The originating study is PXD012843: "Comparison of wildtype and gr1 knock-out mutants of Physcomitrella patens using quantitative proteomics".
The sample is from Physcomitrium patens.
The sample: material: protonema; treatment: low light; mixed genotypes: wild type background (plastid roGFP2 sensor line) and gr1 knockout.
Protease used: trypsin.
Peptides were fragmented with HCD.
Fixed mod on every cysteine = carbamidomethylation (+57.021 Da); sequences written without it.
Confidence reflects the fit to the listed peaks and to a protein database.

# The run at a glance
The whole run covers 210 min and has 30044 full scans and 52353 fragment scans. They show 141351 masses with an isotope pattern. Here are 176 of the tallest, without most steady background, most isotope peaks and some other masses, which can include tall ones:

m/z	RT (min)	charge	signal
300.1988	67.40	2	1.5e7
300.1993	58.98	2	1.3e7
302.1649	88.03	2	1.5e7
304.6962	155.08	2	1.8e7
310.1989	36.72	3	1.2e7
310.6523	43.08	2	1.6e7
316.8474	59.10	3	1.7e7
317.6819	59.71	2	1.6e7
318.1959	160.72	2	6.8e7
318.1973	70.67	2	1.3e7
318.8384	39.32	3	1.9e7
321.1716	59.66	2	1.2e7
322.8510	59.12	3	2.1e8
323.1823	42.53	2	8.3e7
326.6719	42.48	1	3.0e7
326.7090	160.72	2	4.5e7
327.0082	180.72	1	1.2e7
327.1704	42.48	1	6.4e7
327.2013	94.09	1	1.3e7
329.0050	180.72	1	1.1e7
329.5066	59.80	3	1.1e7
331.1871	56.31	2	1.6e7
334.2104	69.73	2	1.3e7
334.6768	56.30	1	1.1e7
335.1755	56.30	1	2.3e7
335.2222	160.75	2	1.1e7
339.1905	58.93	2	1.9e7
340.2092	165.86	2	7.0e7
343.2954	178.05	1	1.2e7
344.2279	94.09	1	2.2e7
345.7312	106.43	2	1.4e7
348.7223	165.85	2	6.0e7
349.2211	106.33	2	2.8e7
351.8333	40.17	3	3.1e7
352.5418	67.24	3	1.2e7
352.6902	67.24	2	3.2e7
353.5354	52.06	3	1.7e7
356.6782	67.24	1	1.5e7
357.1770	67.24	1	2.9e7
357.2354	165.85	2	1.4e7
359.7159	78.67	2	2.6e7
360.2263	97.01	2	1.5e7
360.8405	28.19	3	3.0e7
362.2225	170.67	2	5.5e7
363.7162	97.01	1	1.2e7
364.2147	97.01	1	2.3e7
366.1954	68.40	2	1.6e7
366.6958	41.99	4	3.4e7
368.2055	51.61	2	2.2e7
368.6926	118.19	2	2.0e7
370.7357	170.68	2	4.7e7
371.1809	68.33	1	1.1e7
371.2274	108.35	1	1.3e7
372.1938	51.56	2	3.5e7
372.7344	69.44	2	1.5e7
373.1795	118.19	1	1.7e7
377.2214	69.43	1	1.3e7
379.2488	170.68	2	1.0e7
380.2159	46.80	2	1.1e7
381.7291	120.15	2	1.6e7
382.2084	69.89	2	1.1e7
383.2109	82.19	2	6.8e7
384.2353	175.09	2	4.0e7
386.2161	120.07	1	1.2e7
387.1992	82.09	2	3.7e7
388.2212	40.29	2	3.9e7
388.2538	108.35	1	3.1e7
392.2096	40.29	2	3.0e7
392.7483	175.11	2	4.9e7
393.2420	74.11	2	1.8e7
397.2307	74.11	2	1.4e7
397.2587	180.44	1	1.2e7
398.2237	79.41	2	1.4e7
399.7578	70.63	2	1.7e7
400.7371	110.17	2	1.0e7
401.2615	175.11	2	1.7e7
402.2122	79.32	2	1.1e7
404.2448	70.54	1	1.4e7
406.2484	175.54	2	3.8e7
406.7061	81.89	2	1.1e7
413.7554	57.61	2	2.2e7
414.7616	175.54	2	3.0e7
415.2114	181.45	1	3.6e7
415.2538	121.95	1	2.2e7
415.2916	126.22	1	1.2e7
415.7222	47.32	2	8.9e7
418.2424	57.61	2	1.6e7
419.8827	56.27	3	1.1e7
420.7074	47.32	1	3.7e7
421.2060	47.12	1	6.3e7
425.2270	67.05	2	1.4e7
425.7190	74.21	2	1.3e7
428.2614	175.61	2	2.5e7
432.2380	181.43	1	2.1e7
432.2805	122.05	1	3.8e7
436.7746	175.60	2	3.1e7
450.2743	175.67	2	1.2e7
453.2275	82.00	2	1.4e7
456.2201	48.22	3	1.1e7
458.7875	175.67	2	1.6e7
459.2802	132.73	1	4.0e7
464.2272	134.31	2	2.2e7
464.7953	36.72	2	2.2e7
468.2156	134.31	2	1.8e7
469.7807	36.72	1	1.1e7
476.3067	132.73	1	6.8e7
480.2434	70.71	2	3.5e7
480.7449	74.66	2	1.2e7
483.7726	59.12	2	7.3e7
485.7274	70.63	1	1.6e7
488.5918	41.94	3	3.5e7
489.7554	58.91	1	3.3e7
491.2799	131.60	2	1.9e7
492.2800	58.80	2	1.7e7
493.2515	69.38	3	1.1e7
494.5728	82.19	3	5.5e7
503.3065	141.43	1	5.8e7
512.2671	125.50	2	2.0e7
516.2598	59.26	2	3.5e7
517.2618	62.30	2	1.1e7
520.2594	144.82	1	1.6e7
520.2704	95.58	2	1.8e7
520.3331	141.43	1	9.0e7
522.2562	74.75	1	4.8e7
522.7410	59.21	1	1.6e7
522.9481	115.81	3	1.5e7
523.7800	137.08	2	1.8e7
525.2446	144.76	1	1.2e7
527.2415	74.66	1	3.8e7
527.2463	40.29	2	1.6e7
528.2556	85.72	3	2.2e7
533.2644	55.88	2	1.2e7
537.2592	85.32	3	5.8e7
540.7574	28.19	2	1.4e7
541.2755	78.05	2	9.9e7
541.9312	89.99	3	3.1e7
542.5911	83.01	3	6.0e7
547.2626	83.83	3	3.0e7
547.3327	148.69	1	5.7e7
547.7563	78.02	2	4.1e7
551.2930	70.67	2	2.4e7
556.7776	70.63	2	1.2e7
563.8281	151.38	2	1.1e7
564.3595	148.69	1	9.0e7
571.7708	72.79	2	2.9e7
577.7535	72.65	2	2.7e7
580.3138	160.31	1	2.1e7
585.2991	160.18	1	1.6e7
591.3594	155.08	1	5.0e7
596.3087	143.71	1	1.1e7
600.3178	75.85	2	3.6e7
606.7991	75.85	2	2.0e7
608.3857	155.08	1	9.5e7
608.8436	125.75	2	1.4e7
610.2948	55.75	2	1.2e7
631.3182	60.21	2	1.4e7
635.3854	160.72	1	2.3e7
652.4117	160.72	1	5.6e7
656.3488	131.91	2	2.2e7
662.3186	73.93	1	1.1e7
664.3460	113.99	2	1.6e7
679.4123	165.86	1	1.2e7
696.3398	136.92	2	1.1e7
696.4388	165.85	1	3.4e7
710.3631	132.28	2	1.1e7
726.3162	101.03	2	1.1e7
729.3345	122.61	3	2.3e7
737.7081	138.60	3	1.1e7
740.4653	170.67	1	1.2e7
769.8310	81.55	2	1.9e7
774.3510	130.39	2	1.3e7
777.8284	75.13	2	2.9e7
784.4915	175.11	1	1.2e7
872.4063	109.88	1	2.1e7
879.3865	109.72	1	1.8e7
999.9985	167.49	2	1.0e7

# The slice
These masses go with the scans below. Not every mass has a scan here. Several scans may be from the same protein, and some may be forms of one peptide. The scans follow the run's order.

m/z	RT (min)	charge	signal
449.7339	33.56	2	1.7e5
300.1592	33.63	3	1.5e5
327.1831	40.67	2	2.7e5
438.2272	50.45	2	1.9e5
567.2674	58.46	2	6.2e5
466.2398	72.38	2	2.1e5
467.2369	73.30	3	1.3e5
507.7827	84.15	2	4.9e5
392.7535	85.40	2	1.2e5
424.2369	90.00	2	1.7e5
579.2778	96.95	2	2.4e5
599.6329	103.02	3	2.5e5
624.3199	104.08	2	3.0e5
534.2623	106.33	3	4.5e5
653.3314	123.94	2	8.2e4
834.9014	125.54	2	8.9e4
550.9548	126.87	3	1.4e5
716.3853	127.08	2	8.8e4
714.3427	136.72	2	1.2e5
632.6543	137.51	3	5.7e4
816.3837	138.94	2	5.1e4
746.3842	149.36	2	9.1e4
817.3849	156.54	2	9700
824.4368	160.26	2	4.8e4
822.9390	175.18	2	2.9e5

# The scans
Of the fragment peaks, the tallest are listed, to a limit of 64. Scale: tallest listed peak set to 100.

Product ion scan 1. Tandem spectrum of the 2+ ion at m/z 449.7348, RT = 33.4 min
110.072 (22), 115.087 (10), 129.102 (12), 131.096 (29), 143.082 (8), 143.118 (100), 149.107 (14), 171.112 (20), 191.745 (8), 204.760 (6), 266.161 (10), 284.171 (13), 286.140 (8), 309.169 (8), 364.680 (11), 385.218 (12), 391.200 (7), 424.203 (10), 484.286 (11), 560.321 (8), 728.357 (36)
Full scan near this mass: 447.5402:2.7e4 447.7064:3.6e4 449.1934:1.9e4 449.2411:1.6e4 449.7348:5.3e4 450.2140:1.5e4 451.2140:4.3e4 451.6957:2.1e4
Best candidate: GLDEVTHK
Match probability: 0.99
Identified fragments:
110.072 22 imm. H
115.087 10 ?
129.102 12 y1-H2O+
131.096 29 ?
143.082 8 ?
143.118 100 a2+
149.107 14 ?
171.112 20 b2+
191.745 8 ?
204.760 6 ?
266.161 10 y2-H2O+
284.171 13 y2+
286.140 8 b3+
309.169 8 ?
364.680 11 y6++
385.218 12 y3+
391.200 7 ?
424.203 10 ?
484.286 11 y4+
560.321 8 ?
728.357 36 y6+

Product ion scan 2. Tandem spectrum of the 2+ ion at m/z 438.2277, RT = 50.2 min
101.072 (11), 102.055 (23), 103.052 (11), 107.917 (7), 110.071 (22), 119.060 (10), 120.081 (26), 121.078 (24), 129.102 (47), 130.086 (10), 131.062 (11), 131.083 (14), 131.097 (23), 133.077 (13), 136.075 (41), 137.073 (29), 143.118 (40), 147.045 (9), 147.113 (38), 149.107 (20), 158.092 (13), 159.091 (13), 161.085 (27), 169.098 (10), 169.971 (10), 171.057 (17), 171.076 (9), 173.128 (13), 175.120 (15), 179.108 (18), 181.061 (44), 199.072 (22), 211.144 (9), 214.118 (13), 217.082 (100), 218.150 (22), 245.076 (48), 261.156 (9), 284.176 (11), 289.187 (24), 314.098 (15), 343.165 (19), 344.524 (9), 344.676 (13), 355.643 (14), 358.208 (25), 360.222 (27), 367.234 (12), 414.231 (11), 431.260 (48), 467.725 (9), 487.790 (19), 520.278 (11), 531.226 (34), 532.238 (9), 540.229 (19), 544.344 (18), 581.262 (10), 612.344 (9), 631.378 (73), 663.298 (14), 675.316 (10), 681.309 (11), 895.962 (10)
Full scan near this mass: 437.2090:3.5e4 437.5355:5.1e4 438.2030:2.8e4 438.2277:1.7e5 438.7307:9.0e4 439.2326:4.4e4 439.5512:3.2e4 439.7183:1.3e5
Best candidate: DESLAAAAK
Match probability: 0.99
Identified fragments:
101.072 11 ?
102.055 23 imm. E
103.052 11 ?
107.917 7 ?
110.071 22 ?
119.060 10 ?
120.081 26 ?
121.078 24 ?
129.102 47 y1-H2O+
130.086 10 y1-NH3+
131.062 11 ?
131.083 14 ?
131.097 23 ?
133.077 13 ?
136.075 41 ?
137.073 29 ?
143.118 40 ?
147.045 9 ?
147.113 38 y1+
149.107 20 ?
158.092 13 ?
159.091 13 ?
161.085 27 ?
169.098 10 ?
169.971 10 ?
171.057 17 ?
171.076 9 ?
173.128 13 ?
175.120 15 ?
179.108 18 ?
181.061 44 ?
199.072 22 ?
211.144 9 ?
214.118 13 int AAA
217.082 100 a2+
218.150 22 y2+
245.076 48 b2+
261.156 9 ?
284.176 11 ?
289.187 24 y3+
314.098 15 b3-H2O+
343.165 19 ?
344.524 9 ?
344.676 13 ?
355.643 14 ?
358.208 25 ?
360.222 27 y4+
367.234 12 ?
414.231 11 y5-NH3+
431.260 48 y5+
467.725 9 ?
487.790 19 ?
520.278 11 ?
531.226 34 ?
532.238 9 ?
540.229 19 ?
544.344 18 y6+
581.262 10 ?
612.344 9 ?
631.378 73 y7+
663.298 14 ?
675.316 10 ?
681.309 11 ?
895.962 10 ?

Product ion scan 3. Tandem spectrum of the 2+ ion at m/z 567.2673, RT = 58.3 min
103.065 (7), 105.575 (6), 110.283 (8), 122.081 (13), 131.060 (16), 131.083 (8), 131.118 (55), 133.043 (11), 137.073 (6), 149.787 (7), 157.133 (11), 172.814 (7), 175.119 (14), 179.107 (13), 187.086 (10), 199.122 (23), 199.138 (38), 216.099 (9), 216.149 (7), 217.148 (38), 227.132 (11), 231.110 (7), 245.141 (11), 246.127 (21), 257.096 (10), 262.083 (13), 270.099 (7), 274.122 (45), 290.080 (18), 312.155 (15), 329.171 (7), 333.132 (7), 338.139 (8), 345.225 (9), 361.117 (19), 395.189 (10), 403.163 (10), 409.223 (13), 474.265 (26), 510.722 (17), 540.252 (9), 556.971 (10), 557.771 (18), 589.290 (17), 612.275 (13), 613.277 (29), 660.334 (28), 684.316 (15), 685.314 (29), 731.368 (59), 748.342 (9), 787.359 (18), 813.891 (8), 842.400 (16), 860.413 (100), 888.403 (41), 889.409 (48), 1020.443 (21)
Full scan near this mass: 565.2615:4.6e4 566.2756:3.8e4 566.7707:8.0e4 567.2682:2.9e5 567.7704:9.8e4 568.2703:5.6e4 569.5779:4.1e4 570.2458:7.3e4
Best candidate: LCEAADEAVR
Match probability: 0.99
Identified fragments:
103.065 7 ?
105.575 6 ?
110.283 8 ?
122.081 13 ?
131.060 16 ?
131.083 8 ?
131.118 55 ?
133.043 11 imm. C(cam)
137.073 6 ?
149.787 7 ?
157.133 11 ?
172.814 7 ?
175.119 14 y1+
179.107 13 ?
187.086 10 ?
199.122 23 ?
199.138 38 ?
216.099 9 ?
216.149 7 ?
217.148 38 ?
227.132 11 ?
231.110 7 ?
245.141 11 ?
246.127 21 a2+
257.096 10 ?
262.083 13 ?
270.099 7 ?
274.122 45 b2+
290.080 18 ?
312.155 15 ?
329.171 7 ?
333.132 7 ?
338.139 8 ?
345.225 9 y3+
361.117 19 int CEA
395.189 10 ?
403.163 10 b3+
409.223 13 ?
474.265 26 y4+
510.722 17 y9++
540.252 9 ?
556.971 10 ?
557.771 18 ?
589.290 17 y5+
612.275 13 ?
613.277 29 ?
660.334 28 y6+
684.316 15 ?
685.314 29 ?
731.368 59 y7+
748.342 9 ?
787.359 18 ?
813.891 8 ?
842.400 16 y8-H2O+
860.413 100 y8+
888.403 41 ?
889.409 48 ?
1020.443 21 y9+

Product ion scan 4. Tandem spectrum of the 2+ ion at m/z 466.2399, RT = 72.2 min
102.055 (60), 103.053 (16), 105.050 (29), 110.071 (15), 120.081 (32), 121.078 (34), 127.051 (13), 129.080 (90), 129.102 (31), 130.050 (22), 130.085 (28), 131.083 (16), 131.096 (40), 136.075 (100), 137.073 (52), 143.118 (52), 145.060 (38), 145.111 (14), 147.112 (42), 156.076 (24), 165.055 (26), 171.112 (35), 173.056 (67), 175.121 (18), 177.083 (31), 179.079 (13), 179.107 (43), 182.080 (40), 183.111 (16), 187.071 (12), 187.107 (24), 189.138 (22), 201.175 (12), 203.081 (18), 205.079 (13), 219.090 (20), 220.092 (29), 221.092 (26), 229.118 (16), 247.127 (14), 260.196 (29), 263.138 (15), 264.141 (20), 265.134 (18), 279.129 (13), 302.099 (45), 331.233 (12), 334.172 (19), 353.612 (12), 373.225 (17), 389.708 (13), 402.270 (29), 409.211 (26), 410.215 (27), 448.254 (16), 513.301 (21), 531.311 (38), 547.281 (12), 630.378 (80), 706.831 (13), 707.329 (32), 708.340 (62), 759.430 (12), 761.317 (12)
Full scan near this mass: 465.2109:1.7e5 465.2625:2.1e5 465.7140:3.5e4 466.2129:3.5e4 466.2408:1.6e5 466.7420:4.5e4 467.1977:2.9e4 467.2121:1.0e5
Best candidate: DGEVEAALK
Match probability: 0.99
Identified fragments:
102.055 60 imm. E
103.053 16 ?
105.050 29 ?
110.071 15 ?
120.081 32 ?
121.078 34 ?
127.051 13 ?
129.080 90 ?
129.102 31 y1-H2O+
130.050 22 ?
130.085 28 y1-NH3+
131.083 16 ?
131.096 40 ?
136.075 100 ?
137.073 52 ?
143.118 52 ?
145.060 38 a2+
145.111 14 ?
147.112 42 y1+
156.076 24 ?
165.055 26 ?
171.112 35 ?
173.056 67 b2+
175.121 18 ?
177.083 31 ?
179.079 13 ?
179.107 43 ?
182.080 40 ?
183.111 16 ?
187.071 12 ?
187.107 24 ?
189.138 22 ?
201.175 12 ?
203.081 18 ?
205.079 13 ?
219.090 20 ?
220.092 29 ?
221.092 26 ?
229.118 16 ?
247.127 14 ?
260.196 29 y2+
263.138 15 ?
264.141 20 ?
265.134 18 ?
279.129 13 ?
302.099 45 b3+
331.233 12 y3+
334.172 19 ?
353.612 12 ?
373.225 17 ?
389.708 13 ?
402.270 29 y4+
409.211 26 ?
410.215 27 ?
448.254 16 ?
513.301 21 y5-H2O+
531.311 38 y5+
547.281 12 ?
630.378 80 y6+
706.831 13 ?
707.329 32 ?
708.340 62 ?
759.430 12 y7+
761.317 12 ?

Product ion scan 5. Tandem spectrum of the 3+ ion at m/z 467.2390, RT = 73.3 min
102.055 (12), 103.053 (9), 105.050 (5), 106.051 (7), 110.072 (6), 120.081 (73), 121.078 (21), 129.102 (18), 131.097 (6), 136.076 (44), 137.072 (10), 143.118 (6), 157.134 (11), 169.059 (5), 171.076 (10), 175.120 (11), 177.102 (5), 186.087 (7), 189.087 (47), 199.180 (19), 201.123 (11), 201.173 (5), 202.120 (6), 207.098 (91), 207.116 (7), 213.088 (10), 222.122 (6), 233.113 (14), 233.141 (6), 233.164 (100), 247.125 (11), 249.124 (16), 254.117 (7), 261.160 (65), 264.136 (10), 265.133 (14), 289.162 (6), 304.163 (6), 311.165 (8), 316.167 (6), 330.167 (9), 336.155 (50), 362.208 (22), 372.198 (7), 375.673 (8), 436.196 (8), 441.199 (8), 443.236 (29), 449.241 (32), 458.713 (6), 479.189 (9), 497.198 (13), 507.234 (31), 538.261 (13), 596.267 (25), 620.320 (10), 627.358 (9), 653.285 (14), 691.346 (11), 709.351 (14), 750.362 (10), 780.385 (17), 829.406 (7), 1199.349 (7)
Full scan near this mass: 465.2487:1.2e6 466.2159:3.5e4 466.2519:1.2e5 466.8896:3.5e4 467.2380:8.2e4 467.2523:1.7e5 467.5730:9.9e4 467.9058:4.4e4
Best candidate: ETHEVIAIAM[Oxidation]NR
Match probability: 0.99
Identified fragments:
102.055 12 a1+
103.053 9 ?
105.050 5 ?
106.051 7 ?
110.072 6 imm. H
120.081 73 ?
121.078 21 ?
129.102 18 ?
131.097 6 ?
136.076 44 ?
137.072 10 ?
143.118 6 ?
157.134 11 ?
169.059 5 ?
171.076 10 ?
175.120 11 y1+
177.102 5 ?
186.087 7 ?
189.087 47 ?
199.180 19 ?
201.123 11 ?
201.173 5 ?
202.120 6 ?
207.098 91 ?
207.116 7 ?
213.088 10 b2-H2O+
222.122 6 y4-CH4SO++
233.113 14 ?
233.141 6 ?
233.164 100 ?
247.125 11 ?
249.124 16 ?
254.117 7 y4++
261.160 65 ?
264.136 10 ?
265.133 14 ?
289.162 6 y2+
304.163 6 ?
311.165 8 ?
316.167 6 ?
330.167 9 ?
336.155 50 ?
362.208 22 ?
372.198 7 y3-CH4SO+
375.673 8 ?
436.196 8 y3+
441.199 8 ?
443.236 29 y4-CH4SO+
449.241 32 ?
458.713 6 ?
479.189 9 b4-H2O+
497.198 13 b4+
507.234 31 y4+
538.261 13 ?
596.267 25 b5+
620.320 10 y5+
627.358 9 y6-CH4SO+
653.285 14 ?
691.346 11 y6+
709.351 14 b6+
750.362 10 ?
780.385 17 b7+
829.406 7 ?
1199.349 7 ?

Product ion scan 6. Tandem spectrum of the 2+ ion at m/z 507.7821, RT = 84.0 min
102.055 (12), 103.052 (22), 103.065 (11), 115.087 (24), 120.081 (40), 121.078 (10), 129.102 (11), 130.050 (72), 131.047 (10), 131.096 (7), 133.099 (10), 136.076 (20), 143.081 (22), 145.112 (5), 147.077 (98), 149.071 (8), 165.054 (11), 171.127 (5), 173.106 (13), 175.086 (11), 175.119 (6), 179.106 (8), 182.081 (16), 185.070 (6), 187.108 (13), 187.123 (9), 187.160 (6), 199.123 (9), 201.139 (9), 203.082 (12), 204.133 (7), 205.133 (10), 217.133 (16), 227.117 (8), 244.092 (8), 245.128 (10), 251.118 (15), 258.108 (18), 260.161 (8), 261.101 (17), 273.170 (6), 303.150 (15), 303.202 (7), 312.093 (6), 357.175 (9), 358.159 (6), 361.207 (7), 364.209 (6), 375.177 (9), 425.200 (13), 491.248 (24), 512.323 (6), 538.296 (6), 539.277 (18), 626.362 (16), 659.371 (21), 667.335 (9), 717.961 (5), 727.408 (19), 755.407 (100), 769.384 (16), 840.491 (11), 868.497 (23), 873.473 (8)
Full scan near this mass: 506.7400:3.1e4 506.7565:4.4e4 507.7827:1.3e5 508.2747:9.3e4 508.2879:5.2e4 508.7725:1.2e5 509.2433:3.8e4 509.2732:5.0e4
Best candidate: SVTPVDRLGA
Match probability: 0.90
Identified fragments:
102.055 12 ?
103.052 22 ?
103.065 11 ?
115.087 24 ?
120.081 40 ?
121.078 10 ?
129.102 11 ?
130.050 72 ?
131.047 10 ?
131.096 7 ?
133.099 10 ?
136.076 20 ?
143.081 22 ?
145.112 5 ?
147.077 98 y2+
149.071 8 ?
165.054 11 ?
171.127 5 ?
173.106 13 ?
175.086 11 ?
175.119 6 ?
179.106 8 ?
182.081 16 ?
185.070 6 ?
187.108 13 b2+
187.123 9 ?
187.160 6 ?
199.123 9 ?
201.139 9 ?
203.082 12 ?
204.133 7 ?
205.133 10 ?
217.133 16 ?
227.117 8 ?
244.092 8 ?
245.128 10 ?
251.118 15 ?
258.108 18 ?
260.161 8 y3+
261.101 17 ?
273.170 6 ?
303.150 15 ?
303.202 7 ?
312.093 6 ?
357.175 9 ?
358.159 6 ?
361.207 7 ?
364.209 6 y7++
375.177 9 ?
425.200 13 ?
491.248 24 ?
512.323 6 ?
538.296 6 ?
539.277 18 ?
626.362 16 ?
659.371 21 ?
667.335 9 ?
717.961 5 ?
727.408 19 y7+
755.407 100 b7+
769.384 16 ?
840.491 11 a8+
868.497 23 b8+
873.473 8 ?

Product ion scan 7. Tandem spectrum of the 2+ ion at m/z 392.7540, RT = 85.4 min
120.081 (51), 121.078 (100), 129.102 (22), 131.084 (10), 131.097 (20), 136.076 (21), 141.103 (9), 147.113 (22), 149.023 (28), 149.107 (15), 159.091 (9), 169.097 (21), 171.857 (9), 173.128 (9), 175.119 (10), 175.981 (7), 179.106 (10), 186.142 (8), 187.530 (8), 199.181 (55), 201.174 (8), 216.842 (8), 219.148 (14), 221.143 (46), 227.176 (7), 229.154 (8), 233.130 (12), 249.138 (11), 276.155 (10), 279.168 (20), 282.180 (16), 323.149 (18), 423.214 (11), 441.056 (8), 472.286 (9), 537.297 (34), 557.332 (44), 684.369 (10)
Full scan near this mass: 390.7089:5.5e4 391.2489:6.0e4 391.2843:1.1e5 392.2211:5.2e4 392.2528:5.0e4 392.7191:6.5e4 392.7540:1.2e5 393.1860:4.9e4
Best candidate: not identified

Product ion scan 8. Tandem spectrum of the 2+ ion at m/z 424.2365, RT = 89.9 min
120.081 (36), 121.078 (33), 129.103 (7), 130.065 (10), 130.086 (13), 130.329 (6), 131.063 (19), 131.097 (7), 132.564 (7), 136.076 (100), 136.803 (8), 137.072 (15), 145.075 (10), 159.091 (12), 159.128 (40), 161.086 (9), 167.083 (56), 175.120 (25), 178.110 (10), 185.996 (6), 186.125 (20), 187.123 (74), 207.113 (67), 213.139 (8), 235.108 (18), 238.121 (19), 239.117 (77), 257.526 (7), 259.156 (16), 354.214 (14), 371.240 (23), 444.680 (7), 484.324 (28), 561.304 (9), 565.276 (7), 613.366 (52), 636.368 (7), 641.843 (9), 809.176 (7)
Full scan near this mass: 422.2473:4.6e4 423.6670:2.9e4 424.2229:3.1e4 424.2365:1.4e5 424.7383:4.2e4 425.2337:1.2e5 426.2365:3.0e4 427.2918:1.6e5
Best candidate: AYELPVR
Match probability: 0.80
Identified fragments:
120.081 36 ?
121.078 33 ?
129.103 7 ?
130.065 10 ?
130.086 13 ?
130.329 6 ?
131.063 19 ?
131.097 7 ?
132.564 7 ?
136.076 100 imm. Y
136.803 8 ?
137.072 15 ?
145.075 10 ?
159.091 12 ?
159.128 40 ?
161.086 9 ?
167.083 56 ?
175.120 25 y1+
178.110 10 ?
185.996 6 ?
186.125 20 ?
187.123 74 ?
207.113 67 a2+
213.139 8 ?
235.108 18 b2+
238.121 19 ?
239.117 77 ?
257.526 7 ?
259.156 16 ?
354.214 14 y3-NH3+
371.240 23 y3+
444.680 7 ?
484.324 28 y4+
561.304 9 ?
565.276 7 ?
613.366 52 y5+
636.368 7 ?
641.843 9 ?
809.176 7 ?

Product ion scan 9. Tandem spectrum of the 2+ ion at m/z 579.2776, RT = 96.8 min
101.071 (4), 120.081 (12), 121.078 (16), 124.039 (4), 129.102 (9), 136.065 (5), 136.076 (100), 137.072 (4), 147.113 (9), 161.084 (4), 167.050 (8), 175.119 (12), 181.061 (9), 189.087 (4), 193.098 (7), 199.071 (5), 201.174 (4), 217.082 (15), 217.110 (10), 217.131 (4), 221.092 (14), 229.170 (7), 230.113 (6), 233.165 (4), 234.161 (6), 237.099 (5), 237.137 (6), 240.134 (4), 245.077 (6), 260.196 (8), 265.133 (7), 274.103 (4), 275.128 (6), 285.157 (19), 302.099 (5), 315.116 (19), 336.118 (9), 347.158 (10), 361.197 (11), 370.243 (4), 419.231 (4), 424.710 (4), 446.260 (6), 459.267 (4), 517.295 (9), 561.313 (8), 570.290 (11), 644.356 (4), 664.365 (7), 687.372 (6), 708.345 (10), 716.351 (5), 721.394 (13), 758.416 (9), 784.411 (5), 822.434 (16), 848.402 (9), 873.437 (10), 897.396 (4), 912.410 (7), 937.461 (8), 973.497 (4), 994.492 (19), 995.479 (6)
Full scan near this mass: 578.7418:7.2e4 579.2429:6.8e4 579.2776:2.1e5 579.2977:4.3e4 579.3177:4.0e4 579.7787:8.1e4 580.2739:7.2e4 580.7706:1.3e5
Best candidate: YGDTGFAGEIK
Match probability: 0.99
Identified fragments:
101.071 4 ?
120.081 12 imm. F
121.078 16 ?
124.039 4 ?
129.102 9 y1-H2O+
136.065 5 ?
136.076 100 imm. Y
137.072 4 ?
147.113 9 y1+
161.084 4 ?
167.050 8 ?
175.119 12 ?
181.061 9 ?
189.087 4 int DT-CO
193.098 7 a2+
199.071 5 int DT-H2O
201.174 4 ?
217.082 15 int DT
217.110 10 ?
217.131 4 ?
221.092 14 b2+
229.170 7 ?
230.113 6 ?
233.165 4 ?
234.161 6 ?
237.099 5 ?
237.137 6 ?
240.134 4 ?
245.077 6 ?
260.196 8 y2+
265.133 7 ?
274.103 4 int GDT
275.128 6 ?
285.157 19 ?
302.099 5 ?
315.116 19 ?
336.118 9 b3+
347.158 10 ?
361.197 11 y7++
370.243 4 ?
419.231 4 ?
424.710 4 ?
446.260 6 y4+
459.267 4 ?
517.295 9 y5+
561.313 8 ?
570.290 11 ?
644.356 4 ?
664.365 7 y6+
687.372 6 ?
708.345 10 ?
716.351 5 ?
721.394 13 y7+
758.416 9 ?
784.411 5 ?
822.434 16 y8+
848.402 9 ?
873.437 10 ?
897.396 4 ?
912.410 7 ?
937.461 8 y9+
973.497 4 ?
994.492 19 y10+
995.479 6 ?
Probably co-isolated: DEGM[Oxidation]M[Oxidation]SLWR, charge 2, m/z 578.74; its peaks: 175.119 y1+, 245.077 b2+, 302.099 b3+, 561.313 y4+, 708.345 y5+, 912.410 y7+

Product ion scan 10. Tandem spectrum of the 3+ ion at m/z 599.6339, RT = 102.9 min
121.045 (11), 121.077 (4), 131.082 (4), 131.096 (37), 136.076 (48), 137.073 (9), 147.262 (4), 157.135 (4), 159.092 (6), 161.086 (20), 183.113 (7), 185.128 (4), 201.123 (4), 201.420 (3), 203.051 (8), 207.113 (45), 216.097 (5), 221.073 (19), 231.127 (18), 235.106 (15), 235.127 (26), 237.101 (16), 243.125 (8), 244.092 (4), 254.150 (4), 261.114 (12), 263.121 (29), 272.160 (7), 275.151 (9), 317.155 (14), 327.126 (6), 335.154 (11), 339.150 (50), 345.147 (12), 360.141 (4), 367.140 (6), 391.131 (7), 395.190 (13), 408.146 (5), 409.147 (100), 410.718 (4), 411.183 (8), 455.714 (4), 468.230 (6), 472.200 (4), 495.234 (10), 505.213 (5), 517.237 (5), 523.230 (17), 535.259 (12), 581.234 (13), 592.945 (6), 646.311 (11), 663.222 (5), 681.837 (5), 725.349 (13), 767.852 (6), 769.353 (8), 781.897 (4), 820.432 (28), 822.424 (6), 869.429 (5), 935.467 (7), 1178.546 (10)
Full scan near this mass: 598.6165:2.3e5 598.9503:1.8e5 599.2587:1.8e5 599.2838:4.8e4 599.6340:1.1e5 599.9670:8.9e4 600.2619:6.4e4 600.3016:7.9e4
Best candidate: AYISALNEDPEQYRK
Match probability: 0.99
Identified fragments:
121.045 11 ?
121.077 4 ?
131.082 4 ?
131.096 37 ?
136.076 48 imm. Y
137.073 9 ?
147.262 4 ?
157.135 4 ?
159.092 6 ?
161.086 20 ?
183.113 7 ?
185.128 4 ?
201.123 4 ?
201.420 3 ?
203.051 8 ?
207.113 45 a2+
216.097 5 ?
221.073 19 ?
231.127 18 ?
235.106 15 b2+
235.127 26 ?
237.101 16 ?
243.125 8 ?
244.092 4 ?
254.150 4 int ISA-H2O
261.114 12 ?
263.121 29 ?
272.160 7 int ISA
275.151 9 ?
317.155 14 ?
327.126 6 ?
335.154 11 ?
339.150 50 ?
345.147 12 ?
360.141 4 ?
367.140 6 ?
391.131 7 ?
395.190 13 ?
408.146 5 ?
409.147 100 ?
410.718 4 y6++
411.183 8 ?
455.714 4 ?
468.230 6 y7++
472.200 4 int LNED
495.234 10 ?
505.213 5 ?
517.237 5 ?
523.230 17 ?
535.259 12 ?
581.234 13 ?
592.945 6 ?
646.311 11 y10++
663.222 5 ?
681.837 5 y11++
725.349 13 y12++
767.852 6 ?
769.353 8 ?
781.897 4 y13++
820.432 28 y6+
822.424 6 ?
869.429 5 ?
935.467 7 y7+
1178.546 10 y9+

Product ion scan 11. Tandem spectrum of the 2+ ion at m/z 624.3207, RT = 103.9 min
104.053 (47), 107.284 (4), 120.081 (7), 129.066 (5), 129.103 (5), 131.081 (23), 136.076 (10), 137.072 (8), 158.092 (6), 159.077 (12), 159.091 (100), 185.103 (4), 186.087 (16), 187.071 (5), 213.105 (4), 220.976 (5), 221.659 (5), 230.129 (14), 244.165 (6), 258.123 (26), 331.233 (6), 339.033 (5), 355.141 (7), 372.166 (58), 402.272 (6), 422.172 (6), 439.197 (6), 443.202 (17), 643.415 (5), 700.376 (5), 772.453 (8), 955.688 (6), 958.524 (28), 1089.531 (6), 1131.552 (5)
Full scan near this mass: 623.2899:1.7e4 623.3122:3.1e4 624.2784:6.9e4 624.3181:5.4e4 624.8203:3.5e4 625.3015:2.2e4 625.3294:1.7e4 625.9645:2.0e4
Best candidate: SAMGEEQIAALK
Match probability: 0.99
Identified fragments:
104.053 47 imm. M
107.284 4 ?
120.081 7 ?
129.066 5 ?
129.103 5 y1-H2O+
131.081 23 a2+
136.076 10 ?
137.072 8 ?
158.092 6 ?
159.077 12 b2+
159.091 100 ?
185.103 4 ?
186.087 16 ?
187.071 5 ?
213.105 4 ?
220.976 5 ?
221.659 5 ?
230.129 14 ?
244.165 6 ?
258.123 26 ?
331.233 6 y3+
339.033 5 ?
355.141 7 ?
372.166 58 ?
402.272 6 y4+
422.172 6 ?
439.197 6 ?
443.202 17 ?
643.415 5 y6+
700.376 5 ?
772.453 8 y7+
955.688 6 ?
958.524 28 y9+
1089.531 6 ?
1131.552 5 ?

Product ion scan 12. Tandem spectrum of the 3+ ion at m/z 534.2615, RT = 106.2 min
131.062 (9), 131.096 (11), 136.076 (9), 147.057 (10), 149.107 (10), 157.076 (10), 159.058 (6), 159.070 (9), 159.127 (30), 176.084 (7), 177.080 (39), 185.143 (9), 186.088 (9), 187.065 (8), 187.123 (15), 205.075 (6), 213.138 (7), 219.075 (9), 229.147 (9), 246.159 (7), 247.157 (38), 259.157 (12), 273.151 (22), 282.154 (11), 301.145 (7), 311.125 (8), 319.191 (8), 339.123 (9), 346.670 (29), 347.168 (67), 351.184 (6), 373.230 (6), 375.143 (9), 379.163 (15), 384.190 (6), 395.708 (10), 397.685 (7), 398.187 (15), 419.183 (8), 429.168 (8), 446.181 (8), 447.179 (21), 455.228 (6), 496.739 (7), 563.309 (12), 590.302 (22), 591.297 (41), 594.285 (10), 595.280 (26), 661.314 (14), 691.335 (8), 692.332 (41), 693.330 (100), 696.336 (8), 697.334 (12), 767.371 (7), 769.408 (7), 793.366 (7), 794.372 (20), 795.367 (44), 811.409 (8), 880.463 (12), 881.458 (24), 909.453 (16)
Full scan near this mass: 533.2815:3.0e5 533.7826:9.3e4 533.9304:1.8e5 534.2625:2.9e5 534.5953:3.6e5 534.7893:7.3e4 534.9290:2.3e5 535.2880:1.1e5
Best candidate: no reliable match

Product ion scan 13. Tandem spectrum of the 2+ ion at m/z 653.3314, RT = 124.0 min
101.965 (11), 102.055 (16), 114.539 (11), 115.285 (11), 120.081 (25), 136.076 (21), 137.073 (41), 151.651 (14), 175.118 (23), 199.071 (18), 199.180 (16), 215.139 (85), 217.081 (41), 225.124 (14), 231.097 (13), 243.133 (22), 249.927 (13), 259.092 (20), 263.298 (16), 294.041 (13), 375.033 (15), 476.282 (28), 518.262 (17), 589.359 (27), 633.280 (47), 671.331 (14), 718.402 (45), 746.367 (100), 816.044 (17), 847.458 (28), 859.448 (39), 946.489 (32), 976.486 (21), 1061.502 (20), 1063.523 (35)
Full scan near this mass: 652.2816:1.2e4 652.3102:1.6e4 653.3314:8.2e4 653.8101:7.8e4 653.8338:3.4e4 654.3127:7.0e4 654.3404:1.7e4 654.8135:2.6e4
Best candidate: ELSEEELTSLR
Match probability: 0.99
Identified fragments:
101.965 11 ?
102.055 16 a1+
114.539 11 ?
115.285 11 ?
120.081 25 ?
136.076 21 ?
137.073 41 ?
151.651 14 ?
175.118 23 y1+
199.071 18 ?
199.180 16 ?
215.139 85 a2+
217.081 41 ?
225.124 14 b2-H2O+
231.097 13 ?
243.133 22 b2+
249.927 13 ?
259.092 20 ?
263.298 16 ?
294.041 13 ?
375.033 15 ?
476.282 28 y4+
518.262 17 ?
589.359 27 y5+
633.280 47 ?
671.331 14 ?
718.402 45 y6+
746.367 100 ?
816.044 17 ?
847.458 28 y7+
859.448 39 ?
946.489 32 ?
976.486 21 y8+
1061.502 20 ?
1063.523 35 y9+
Probably co-isolated: GSTDSLLDDVER, charge 2, m/z 653.81; its peaks: 633.280 y5+, 746.367 y6+, 859.448 y7+, 1061.502 y9+

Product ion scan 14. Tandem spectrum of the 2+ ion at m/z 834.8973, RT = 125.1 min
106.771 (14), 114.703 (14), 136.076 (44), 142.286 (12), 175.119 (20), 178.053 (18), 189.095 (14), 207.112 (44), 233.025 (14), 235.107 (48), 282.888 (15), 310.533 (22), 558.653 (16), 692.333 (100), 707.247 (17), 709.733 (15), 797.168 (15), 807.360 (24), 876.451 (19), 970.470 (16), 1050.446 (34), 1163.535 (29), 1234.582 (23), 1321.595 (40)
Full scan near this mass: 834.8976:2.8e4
Compared with scan 10, this peptide measures about 128.10 Da lighter. Recurring here: that scan's b2+. Moved by the same mass: scan 10's y6+ to 692.333 (y5+ here), y7+ to 807.360 (y6+ here), y9+ to 1050.446 (y8+ here).
Best candidate: AYISALNEDPEQYR
Match probability: 0.99
Identified fragments:
106.771 14 ?
114.703 14 ?
136.076 44 imm. Y
142.286 12 ?
175.119 20 y1+
178.053 18 ?
189.095 14 ?
207.112 44 a2+
233.025 14 ?
235.107 48 b2+
282.888 15 ?
310.533 22 ?
558.653 16 ?
692.333 100 y5+
707.247 17 ?
709.733 15 ?
797.168 15 ?
807.360 24 y6+
876.451 19 ?
970.470 16 ?
1050.446 34 y8+
1163.535 29 y9+
1234.582 23 y10+
1321.595 40 y11+

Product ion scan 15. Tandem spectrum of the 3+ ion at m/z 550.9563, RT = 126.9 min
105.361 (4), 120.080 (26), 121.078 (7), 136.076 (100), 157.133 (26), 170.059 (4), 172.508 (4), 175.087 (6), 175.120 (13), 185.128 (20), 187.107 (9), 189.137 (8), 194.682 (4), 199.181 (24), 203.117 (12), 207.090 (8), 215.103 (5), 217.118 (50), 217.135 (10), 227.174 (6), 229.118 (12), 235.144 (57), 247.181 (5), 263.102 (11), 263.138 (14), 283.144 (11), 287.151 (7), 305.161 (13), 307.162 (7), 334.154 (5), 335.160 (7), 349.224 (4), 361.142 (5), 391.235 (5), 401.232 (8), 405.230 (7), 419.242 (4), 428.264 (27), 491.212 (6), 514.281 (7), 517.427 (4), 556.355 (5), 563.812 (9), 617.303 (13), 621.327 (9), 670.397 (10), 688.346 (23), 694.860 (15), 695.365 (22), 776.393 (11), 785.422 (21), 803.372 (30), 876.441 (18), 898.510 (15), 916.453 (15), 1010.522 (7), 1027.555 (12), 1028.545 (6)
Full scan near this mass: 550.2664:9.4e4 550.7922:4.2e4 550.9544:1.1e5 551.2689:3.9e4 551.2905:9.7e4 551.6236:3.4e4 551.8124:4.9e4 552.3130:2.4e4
Best candidate: VYFDVEIDNKPVGR
Match probability: 0.99
Identified fragments:
105.361 4 ?
120.080 26 imm. F
121.078 7 ?
136.076 100 imm. Y
157.133 26 ?
170.059 4 ?
172.508 4 ?
175.087 6 ?
175.120 13 y1+
185.128 20 ?
187.107 9 int DV-CO
189.137 8 ?
194.682 4 ?
199.181 24 ?
203.117 12 ?
207.090 8 ?
215.103 5 int DV
217.118 50 ?
217.135 10 ?
227.174 6 ?
229.118 12 int VE
235.144 57 a2+
247.181 5 ?
263.102 11 int FD
263.138 14 b2+
283.144 11 ?
287.151 7 ?
305.161 13 ?
307.162 7 ?
334.154 5 ?
335.160 7 ?
349.224 4 ?
361.142 5 ?
391.235 5 ?
401.232 8 ?
405.230 7 ?
419.242 4 ?
428.264 27 y4+
491.212 6 int FDVE
514.281 7 y9++
517.427 4 ?
556.355 5 y5+
563.812 9 y10++
617.303 13 ?
621.327 9 y11++
670.397 10 y6+
688.346 23 ?
694.860 15 y12++
695.365 22 y12++ isotope
776.393 11 y13++
785.422 21 y7+
803.372 30 ?
876.441 18 ?
898.510 15 y8+
916.453 15 ?
1010.522 7 y9-NH3+
1027.555 12 y9+
1028.545 6 ?
Probably co-isolated: ALIDAPDMVR, charge 2, m/z 550.79; its peaks: 185.128 b2+, 405.230 y3+, 617.303 y5+, 688.346 y6+, 803.372 y7+, 916.453 y8+

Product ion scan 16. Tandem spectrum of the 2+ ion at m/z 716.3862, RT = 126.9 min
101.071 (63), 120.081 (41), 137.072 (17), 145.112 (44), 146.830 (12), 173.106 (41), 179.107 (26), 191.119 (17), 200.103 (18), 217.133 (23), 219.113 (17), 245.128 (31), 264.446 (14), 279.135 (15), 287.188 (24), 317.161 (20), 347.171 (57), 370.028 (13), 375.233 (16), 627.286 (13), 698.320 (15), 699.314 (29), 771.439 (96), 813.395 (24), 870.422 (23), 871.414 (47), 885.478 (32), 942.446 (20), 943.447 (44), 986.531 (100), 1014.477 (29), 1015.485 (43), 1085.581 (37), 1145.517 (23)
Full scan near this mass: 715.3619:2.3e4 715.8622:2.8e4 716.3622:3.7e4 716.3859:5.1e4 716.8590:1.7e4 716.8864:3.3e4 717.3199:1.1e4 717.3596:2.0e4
Best candidate: FAQVTNPAIDSLR
Match probability: 0.99
Identified fragments:
101.071 63 imm. Q
120.081 41 imm. F
137.072 17 ?
145.112 44 ?
146.830 12 ?
173.106 41 ?
179.107 26 ?
191.119 17 a2+
200.103 18 ?
217.133 23 ?
219.113 17 b2+
245.128 31 ?
264.446 14 ?
279.135 15 ?
287.188 24 ?
317.161 20 ?
347.171 57 b3+
370.028 13 ?
375.233 16 y3+
627.286 13 ?
698.320 15 ?
699.314 29 ?
771.439 96 y7+
813.395 24 ?
870.422 23 ?
871.414 47 ?
885.478 32 y8+
942.446 20 ?
943.447 44 ?
986.531 100 y9+
1014.477 29 ?
1015.485 43 ?
1085.581 37 y10+
1145.517 23 ?

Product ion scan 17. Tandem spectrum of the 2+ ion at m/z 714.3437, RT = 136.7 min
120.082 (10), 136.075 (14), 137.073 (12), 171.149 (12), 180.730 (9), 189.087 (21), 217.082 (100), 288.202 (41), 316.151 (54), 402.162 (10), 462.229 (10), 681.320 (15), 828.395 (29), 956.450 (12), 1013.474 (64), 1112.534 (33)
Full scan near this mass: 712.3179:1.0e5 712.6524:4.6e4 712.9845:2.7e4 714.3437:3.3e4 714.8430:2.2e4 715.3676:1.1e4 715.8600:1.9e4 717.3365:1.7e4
Best candidate: SEVVGQFYDDLR
Match probability: 0.99
Identified fragments:
120.082 10 imm. F
136.075 14 imm. Y
137.073 12 ?
171.149 12 ?
180.730 9 ?
189.087 21 a2+
217.082 100 b2+
288.202 41 y2+
316.151 54 b3+
402.162 10 ?
462.229 10 ?
681.320 15 y5+
828.395 29 y6+
956.450 12 y7+
1013.474 64 y8+
1112.534 33 y9+

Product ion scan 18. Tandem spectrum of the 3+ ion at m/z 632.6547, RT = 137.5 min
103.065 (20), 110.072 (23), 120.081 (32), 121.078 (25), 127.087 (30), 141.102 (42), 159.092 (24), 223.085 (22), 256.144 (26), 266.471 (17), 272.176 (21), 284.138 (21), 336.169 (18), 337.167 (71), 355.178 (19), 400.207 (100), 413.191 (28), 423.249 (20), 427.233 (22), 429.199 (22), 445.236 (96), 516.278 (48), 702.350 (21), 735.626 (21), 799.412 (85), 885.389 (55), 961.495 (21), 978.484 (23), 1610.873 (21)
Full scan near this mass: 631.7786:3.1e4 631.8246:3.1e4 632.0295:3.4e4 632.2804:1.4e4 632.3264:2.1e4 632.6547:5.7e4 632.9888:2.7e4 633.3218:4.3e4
Best candidate: FQHPDPYIVPWAPGGSK
Match probability: 0.90
Identified fragments:
103.065 20 ?
110.072 23 imm. H
120.081 32 imm. F
121.078 25 ?
127.087 30 ?
141.102 42 ?
159.092 24 imm. W
223.085 22 ?
256.144 26 int PW-CO
266.471 17 ?
272.176 21 ?
284.138 21 int PW
336.169 18 ?
337.167 71 ?
355.178 19 int PWA
400.207 100 y8++
413.191 28 b3+
423.249 20 ?
427.233 22 y5-H2O+
429.199 22 ?
445.236 96 y5+
516.278 48 y6+
702.350 21 y7+
735.626 21 ?
799.412 85 y8+
885.389 55 b7+
961.495 21 ?
978.484 23 ?
1610.873 21 ?

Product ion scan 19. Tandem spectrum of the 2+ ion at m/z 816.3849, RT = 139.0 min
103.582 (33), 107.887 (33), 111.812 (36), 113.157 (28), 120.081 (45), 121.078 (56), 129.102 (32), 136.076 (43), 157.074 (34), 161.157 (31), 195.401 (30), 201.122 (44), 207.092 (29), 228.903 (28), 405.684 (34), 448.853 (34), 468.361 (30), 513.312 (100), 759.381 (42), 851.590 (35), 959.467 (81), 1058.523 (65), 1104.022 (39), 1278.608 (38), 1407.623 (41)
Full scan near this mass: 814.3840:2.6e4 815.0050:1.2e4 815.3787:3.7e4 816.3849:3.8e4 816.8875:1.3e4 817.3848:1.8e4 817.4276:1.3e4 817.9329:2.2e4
Best candidate: EVDTEVEAMDPLQR
Match probability: 0.90
Identified fragments:
103.582 33 ?
107.887 33 ?
111.812 36 ?
113.157 28 ?
120.081 45 ?
121.078 56 ?
129.102 32 ?
136.076 43 ?
157.074 34 ?
161.157 31 ?
195.401 30 ?
201.122 44 a2+
207.092 29 ?
228.903 28 ?
405.684 34 ?
448.853 34 ?
468.361 30 ?
513.312 100 y4+
759.381 42 y6+
851.590 35 ?
959.467 81 y8+
1058.523 65 y9+
1104.022 39 ?
1278.608 38 ?
1407.623 41 ?

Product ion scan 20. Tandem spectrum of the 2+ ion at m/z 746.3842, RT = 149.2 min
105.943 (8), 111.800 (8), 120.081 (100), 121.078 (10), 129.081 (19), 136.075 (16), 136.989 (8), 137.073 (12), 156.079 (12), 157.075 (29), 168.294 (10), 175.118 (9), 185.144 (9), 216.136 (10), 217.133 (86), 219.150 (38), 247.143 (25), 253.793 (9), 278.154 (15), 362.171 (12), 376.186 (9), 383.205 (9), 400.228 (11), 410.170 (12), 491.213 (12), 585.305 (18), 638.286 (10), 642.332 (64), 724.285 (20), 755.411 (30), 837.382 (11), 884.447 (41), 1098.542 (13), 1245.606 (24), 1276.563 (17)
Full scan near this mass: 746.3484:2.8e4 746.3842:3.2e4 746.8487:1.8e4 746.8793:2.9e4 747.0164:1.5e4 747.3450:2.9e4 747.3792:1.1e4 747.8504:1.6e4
Best candidate: VFFDVEIGGQPAGR
Match probability: 0.99
Identified fragments:
105.943 8 ?
111.800 8 ?
120.081 100 imm. F
121.078 10 ?
129.081 19 ?
136.075 16 ?
136.989 8 ?
137.073 12 ?
156.079 12 ?
157.075 29 ?
168.294 10 ?
175.118 9 y1+
185.144 9 ?
216.136 10 ?
217.133 86 ?
219.150 38 a2+
247.143 25 b2+
253.793 9 ?
278.154 15 ?
362.171 12 int FDV
376.186 9 ?
383.205 9 y4-NH3+
400.228 11 y4+
410.170 12 int FFD
491.213 12 int FDVE
585.305 18 y6+
638.286 10 ?
642.332 64 y7+
724.285 20 ?
755.411 30 y8+
837.382 11 ?
884.447 41 y9+
1098.542 13 y11+
1245.606 24 y12+
1276.563 17 ?

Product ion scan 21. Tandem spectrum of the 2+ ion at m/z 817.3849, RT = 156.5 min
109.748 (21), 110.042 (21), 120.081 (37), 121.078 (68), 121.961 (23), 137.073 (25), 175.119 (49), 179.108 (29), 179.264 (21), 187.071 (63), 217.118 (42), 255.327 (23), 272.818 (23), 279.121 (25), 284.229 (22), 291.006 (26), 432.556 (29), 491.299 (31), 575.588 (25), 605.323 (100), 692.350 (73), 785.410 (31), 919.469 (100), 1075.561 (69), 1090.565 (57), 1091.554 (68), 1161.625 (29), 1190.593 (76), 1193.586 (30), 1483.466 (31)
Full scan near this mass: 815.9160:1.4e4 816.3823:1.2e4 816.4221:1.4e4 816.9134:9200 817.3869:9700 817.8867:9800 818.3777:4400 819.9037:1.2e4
Best candidate: ADAGEDGVNLSPWFR
Match probability: 0.99
Identified fragments:
109.748 21 ?
110.042 21 ?
120.081 37 imm. F
121.078 68 ?
121.961 23 ?
137.073 25 ?
175.119 49 y1+
179.108 29 ?
179.264 21 ?
187.071 63 b2+
217.118 42 ?
255.327 23 ?
272.818 23 ?
279.121 25 ?
284.229 22 ?
291.006 26 ?
432.556 29 ?
491.299 31 ?
575.588 25 ?
605.323 100 y4+
692.350 73 y5+
785.410 31 ?
919.469 100 y7+
1075.561 69 y9+
1090.565 57 ?
1091.554 68 ?
1161.625 29 ?
1190.593 76 y10+
1193.586 30 ?
1483.466 31 ?

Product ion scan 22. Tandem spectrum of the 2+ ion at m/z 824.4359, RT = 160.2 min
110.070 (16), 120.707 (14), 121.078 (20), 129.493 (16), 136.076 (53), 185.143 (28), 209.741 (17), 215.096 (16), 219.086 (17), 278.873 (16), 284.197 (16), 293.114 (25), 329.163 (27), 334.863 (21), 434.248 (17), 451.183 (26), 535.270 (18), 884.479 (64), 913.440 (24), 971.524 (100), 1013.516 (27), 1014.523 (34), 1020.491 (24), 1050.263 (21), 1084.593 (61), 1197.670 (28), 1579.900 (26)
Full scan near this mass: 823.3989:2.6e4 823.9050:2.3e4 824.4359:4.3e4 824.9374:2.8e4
Best candidate: GTYEILSPDDIGLVR
Match probability: 0.90
Identified fragments:
110.070 16 ?
120.707 14 ?
121.078 20 ?
129.493 16 ?
136.076 53 imm. Y
185.143 28 ?
209.741 17 ?
215.096 16 ?
219.086 17 ?
278.873 16 ?
284.197 16 int IGL
293.114 25 ?
329.163 27 ?
334.863 21 ?
434.248 17 ?
451.183 26 b4+
535.270 18 ?
884.479 64 y8+
913.440 24 ?
971.524 100 y9+
1013.516 27 ?
1014.523 34 ?
1020.491 24 ?
1050.263 21 ?
1084.593 61 y10+
1197.670 28 y11+
1579.900 26 ?

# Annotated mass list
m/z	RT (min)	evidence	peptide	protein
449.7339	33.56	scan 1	GLDEVTHK	Peptidyl-prolyl cis-trans isomerase (A0A2K1IH38)
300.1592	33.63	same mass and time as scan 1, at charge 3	GLDEVTHK	Peptidyl-prolyl cis-trans isomerase (A0A2K1IH38)
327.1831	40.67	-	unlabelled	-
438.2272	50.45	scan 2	DESLAAAAK	glutamate synthase (ferredoxin) (A0A7I4EPB0)
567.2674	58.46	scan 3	LCEAADEAVR	glutamate synthase (ferredoxin) (A0A7I4EPB0)
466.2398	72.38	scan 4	DGEVEAALK	Uncharacterized protein (A0A7I4BN30)
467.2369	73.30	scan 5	ETHEVIAIAM[Oxidation]NR	glutamate synthase (ferredoxin) (A0A7I4EPB0)
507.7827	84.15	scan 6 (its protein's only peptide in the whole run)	SVTPVDRLGA	Uncharacterized protein (A0A2K1IP75) (rests on one peptide)
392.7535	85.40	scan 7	unlabelled	-
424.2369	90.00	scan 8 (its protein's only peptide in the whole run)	AYELPVR (uncertain)	Eukaryotic translation initiation factor 3 subunit A (A0A2K1KTY4), if the peptide is right (rests on one peptide)
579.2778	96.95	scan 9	YGDTGFAGEIK	glutamate synthase (ferredoxin) (A0A7I4EPB0)
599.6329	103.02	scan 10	AYISALNEDPEQYRK	Uncharacterized protein (A0A7I4BN30)
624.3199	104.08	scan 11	SAMGEEQIAALK	Eukaryotic translation initiation factor 5A (A9T3D3)
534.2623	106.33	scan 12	unlabelled	-
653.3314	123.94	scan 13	ELSEEELTSLR	Uncharacterized protein (A0A2K1JCW8)
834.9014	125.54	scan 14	AYISALNEDPEQYR	Uncharacterized protein (A0A7I4BN30)
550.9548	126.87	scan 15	VYFDVEIDNKPVGR	a variant or close relative of Peptidyl-prolyl cis-trans isomerase (A0A2K1IH38)
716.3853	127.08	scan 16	FAQVTNPAIDSLR	glutamate synthase (ferredoxin) (A0A7I4EPB0)
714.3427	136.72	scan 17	SEVVGQFYDDLR	glutamate synthase (ferredoxin) (A0A7I4EPB0)
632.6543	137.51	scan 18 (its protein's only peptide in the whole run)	FQHPDPYIVPWAPGGSK	NADH dehydrogenase [ubiquinone] 1 beta subcomplex subunit 9 (A0A2K1KGA9) (rests on one peptide)
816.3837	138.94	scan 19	EVDTEVEAMDPLQR	isopentenyl-diphosphate Delta-isomerase (A0A2K1LAR1)
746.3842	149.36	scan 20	VFFDVEIGGQPAGR	Peptidyl-prolyl cis-trans isomerase (A0A2K1IH38)
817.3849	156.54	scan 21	ADAGEDGVNLSPWFR	isopentenyl-diphosphate Delta-isomerase (A0A2K1LAR1)
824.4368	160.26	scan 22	GTYEILSPDDIGLVR	a variant or close relative of 2-isopropylmalate synthase (A0A2K1KM59)
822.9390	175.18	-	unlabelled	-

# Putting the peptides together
- Scans 1, 15 and 20: 3 peptides of Peptidyl-prolyl cis-trans isomerase (LOC112276714, A0A2K1IH38) or of its close relatives.
- Scans 2, 3, 5, 9, 16 and 17: 6 peptides of glutamate synthase (ferredoxin) (LOC112286024, A0A7I4EPB0). These scans cover residues 191-199, 295-306, 612-624, 699-708, 988-999 and 1396-1406 of its 1648 residues.
- Scans 4, 10 and 14: 3 peptides of Uncharacterized protein (LOC112295984, A0A7I4BN30). These scans cover residues 151-165 and 189-197 of its 337 residues.
- Scans 19 and 21: 2 peptides of isopentenyl-diphosphate Delta-isomerase (LOC112284088, A0A2K1LAR1). These scans cover residues 88-101 and 275-289 of its 320 residues.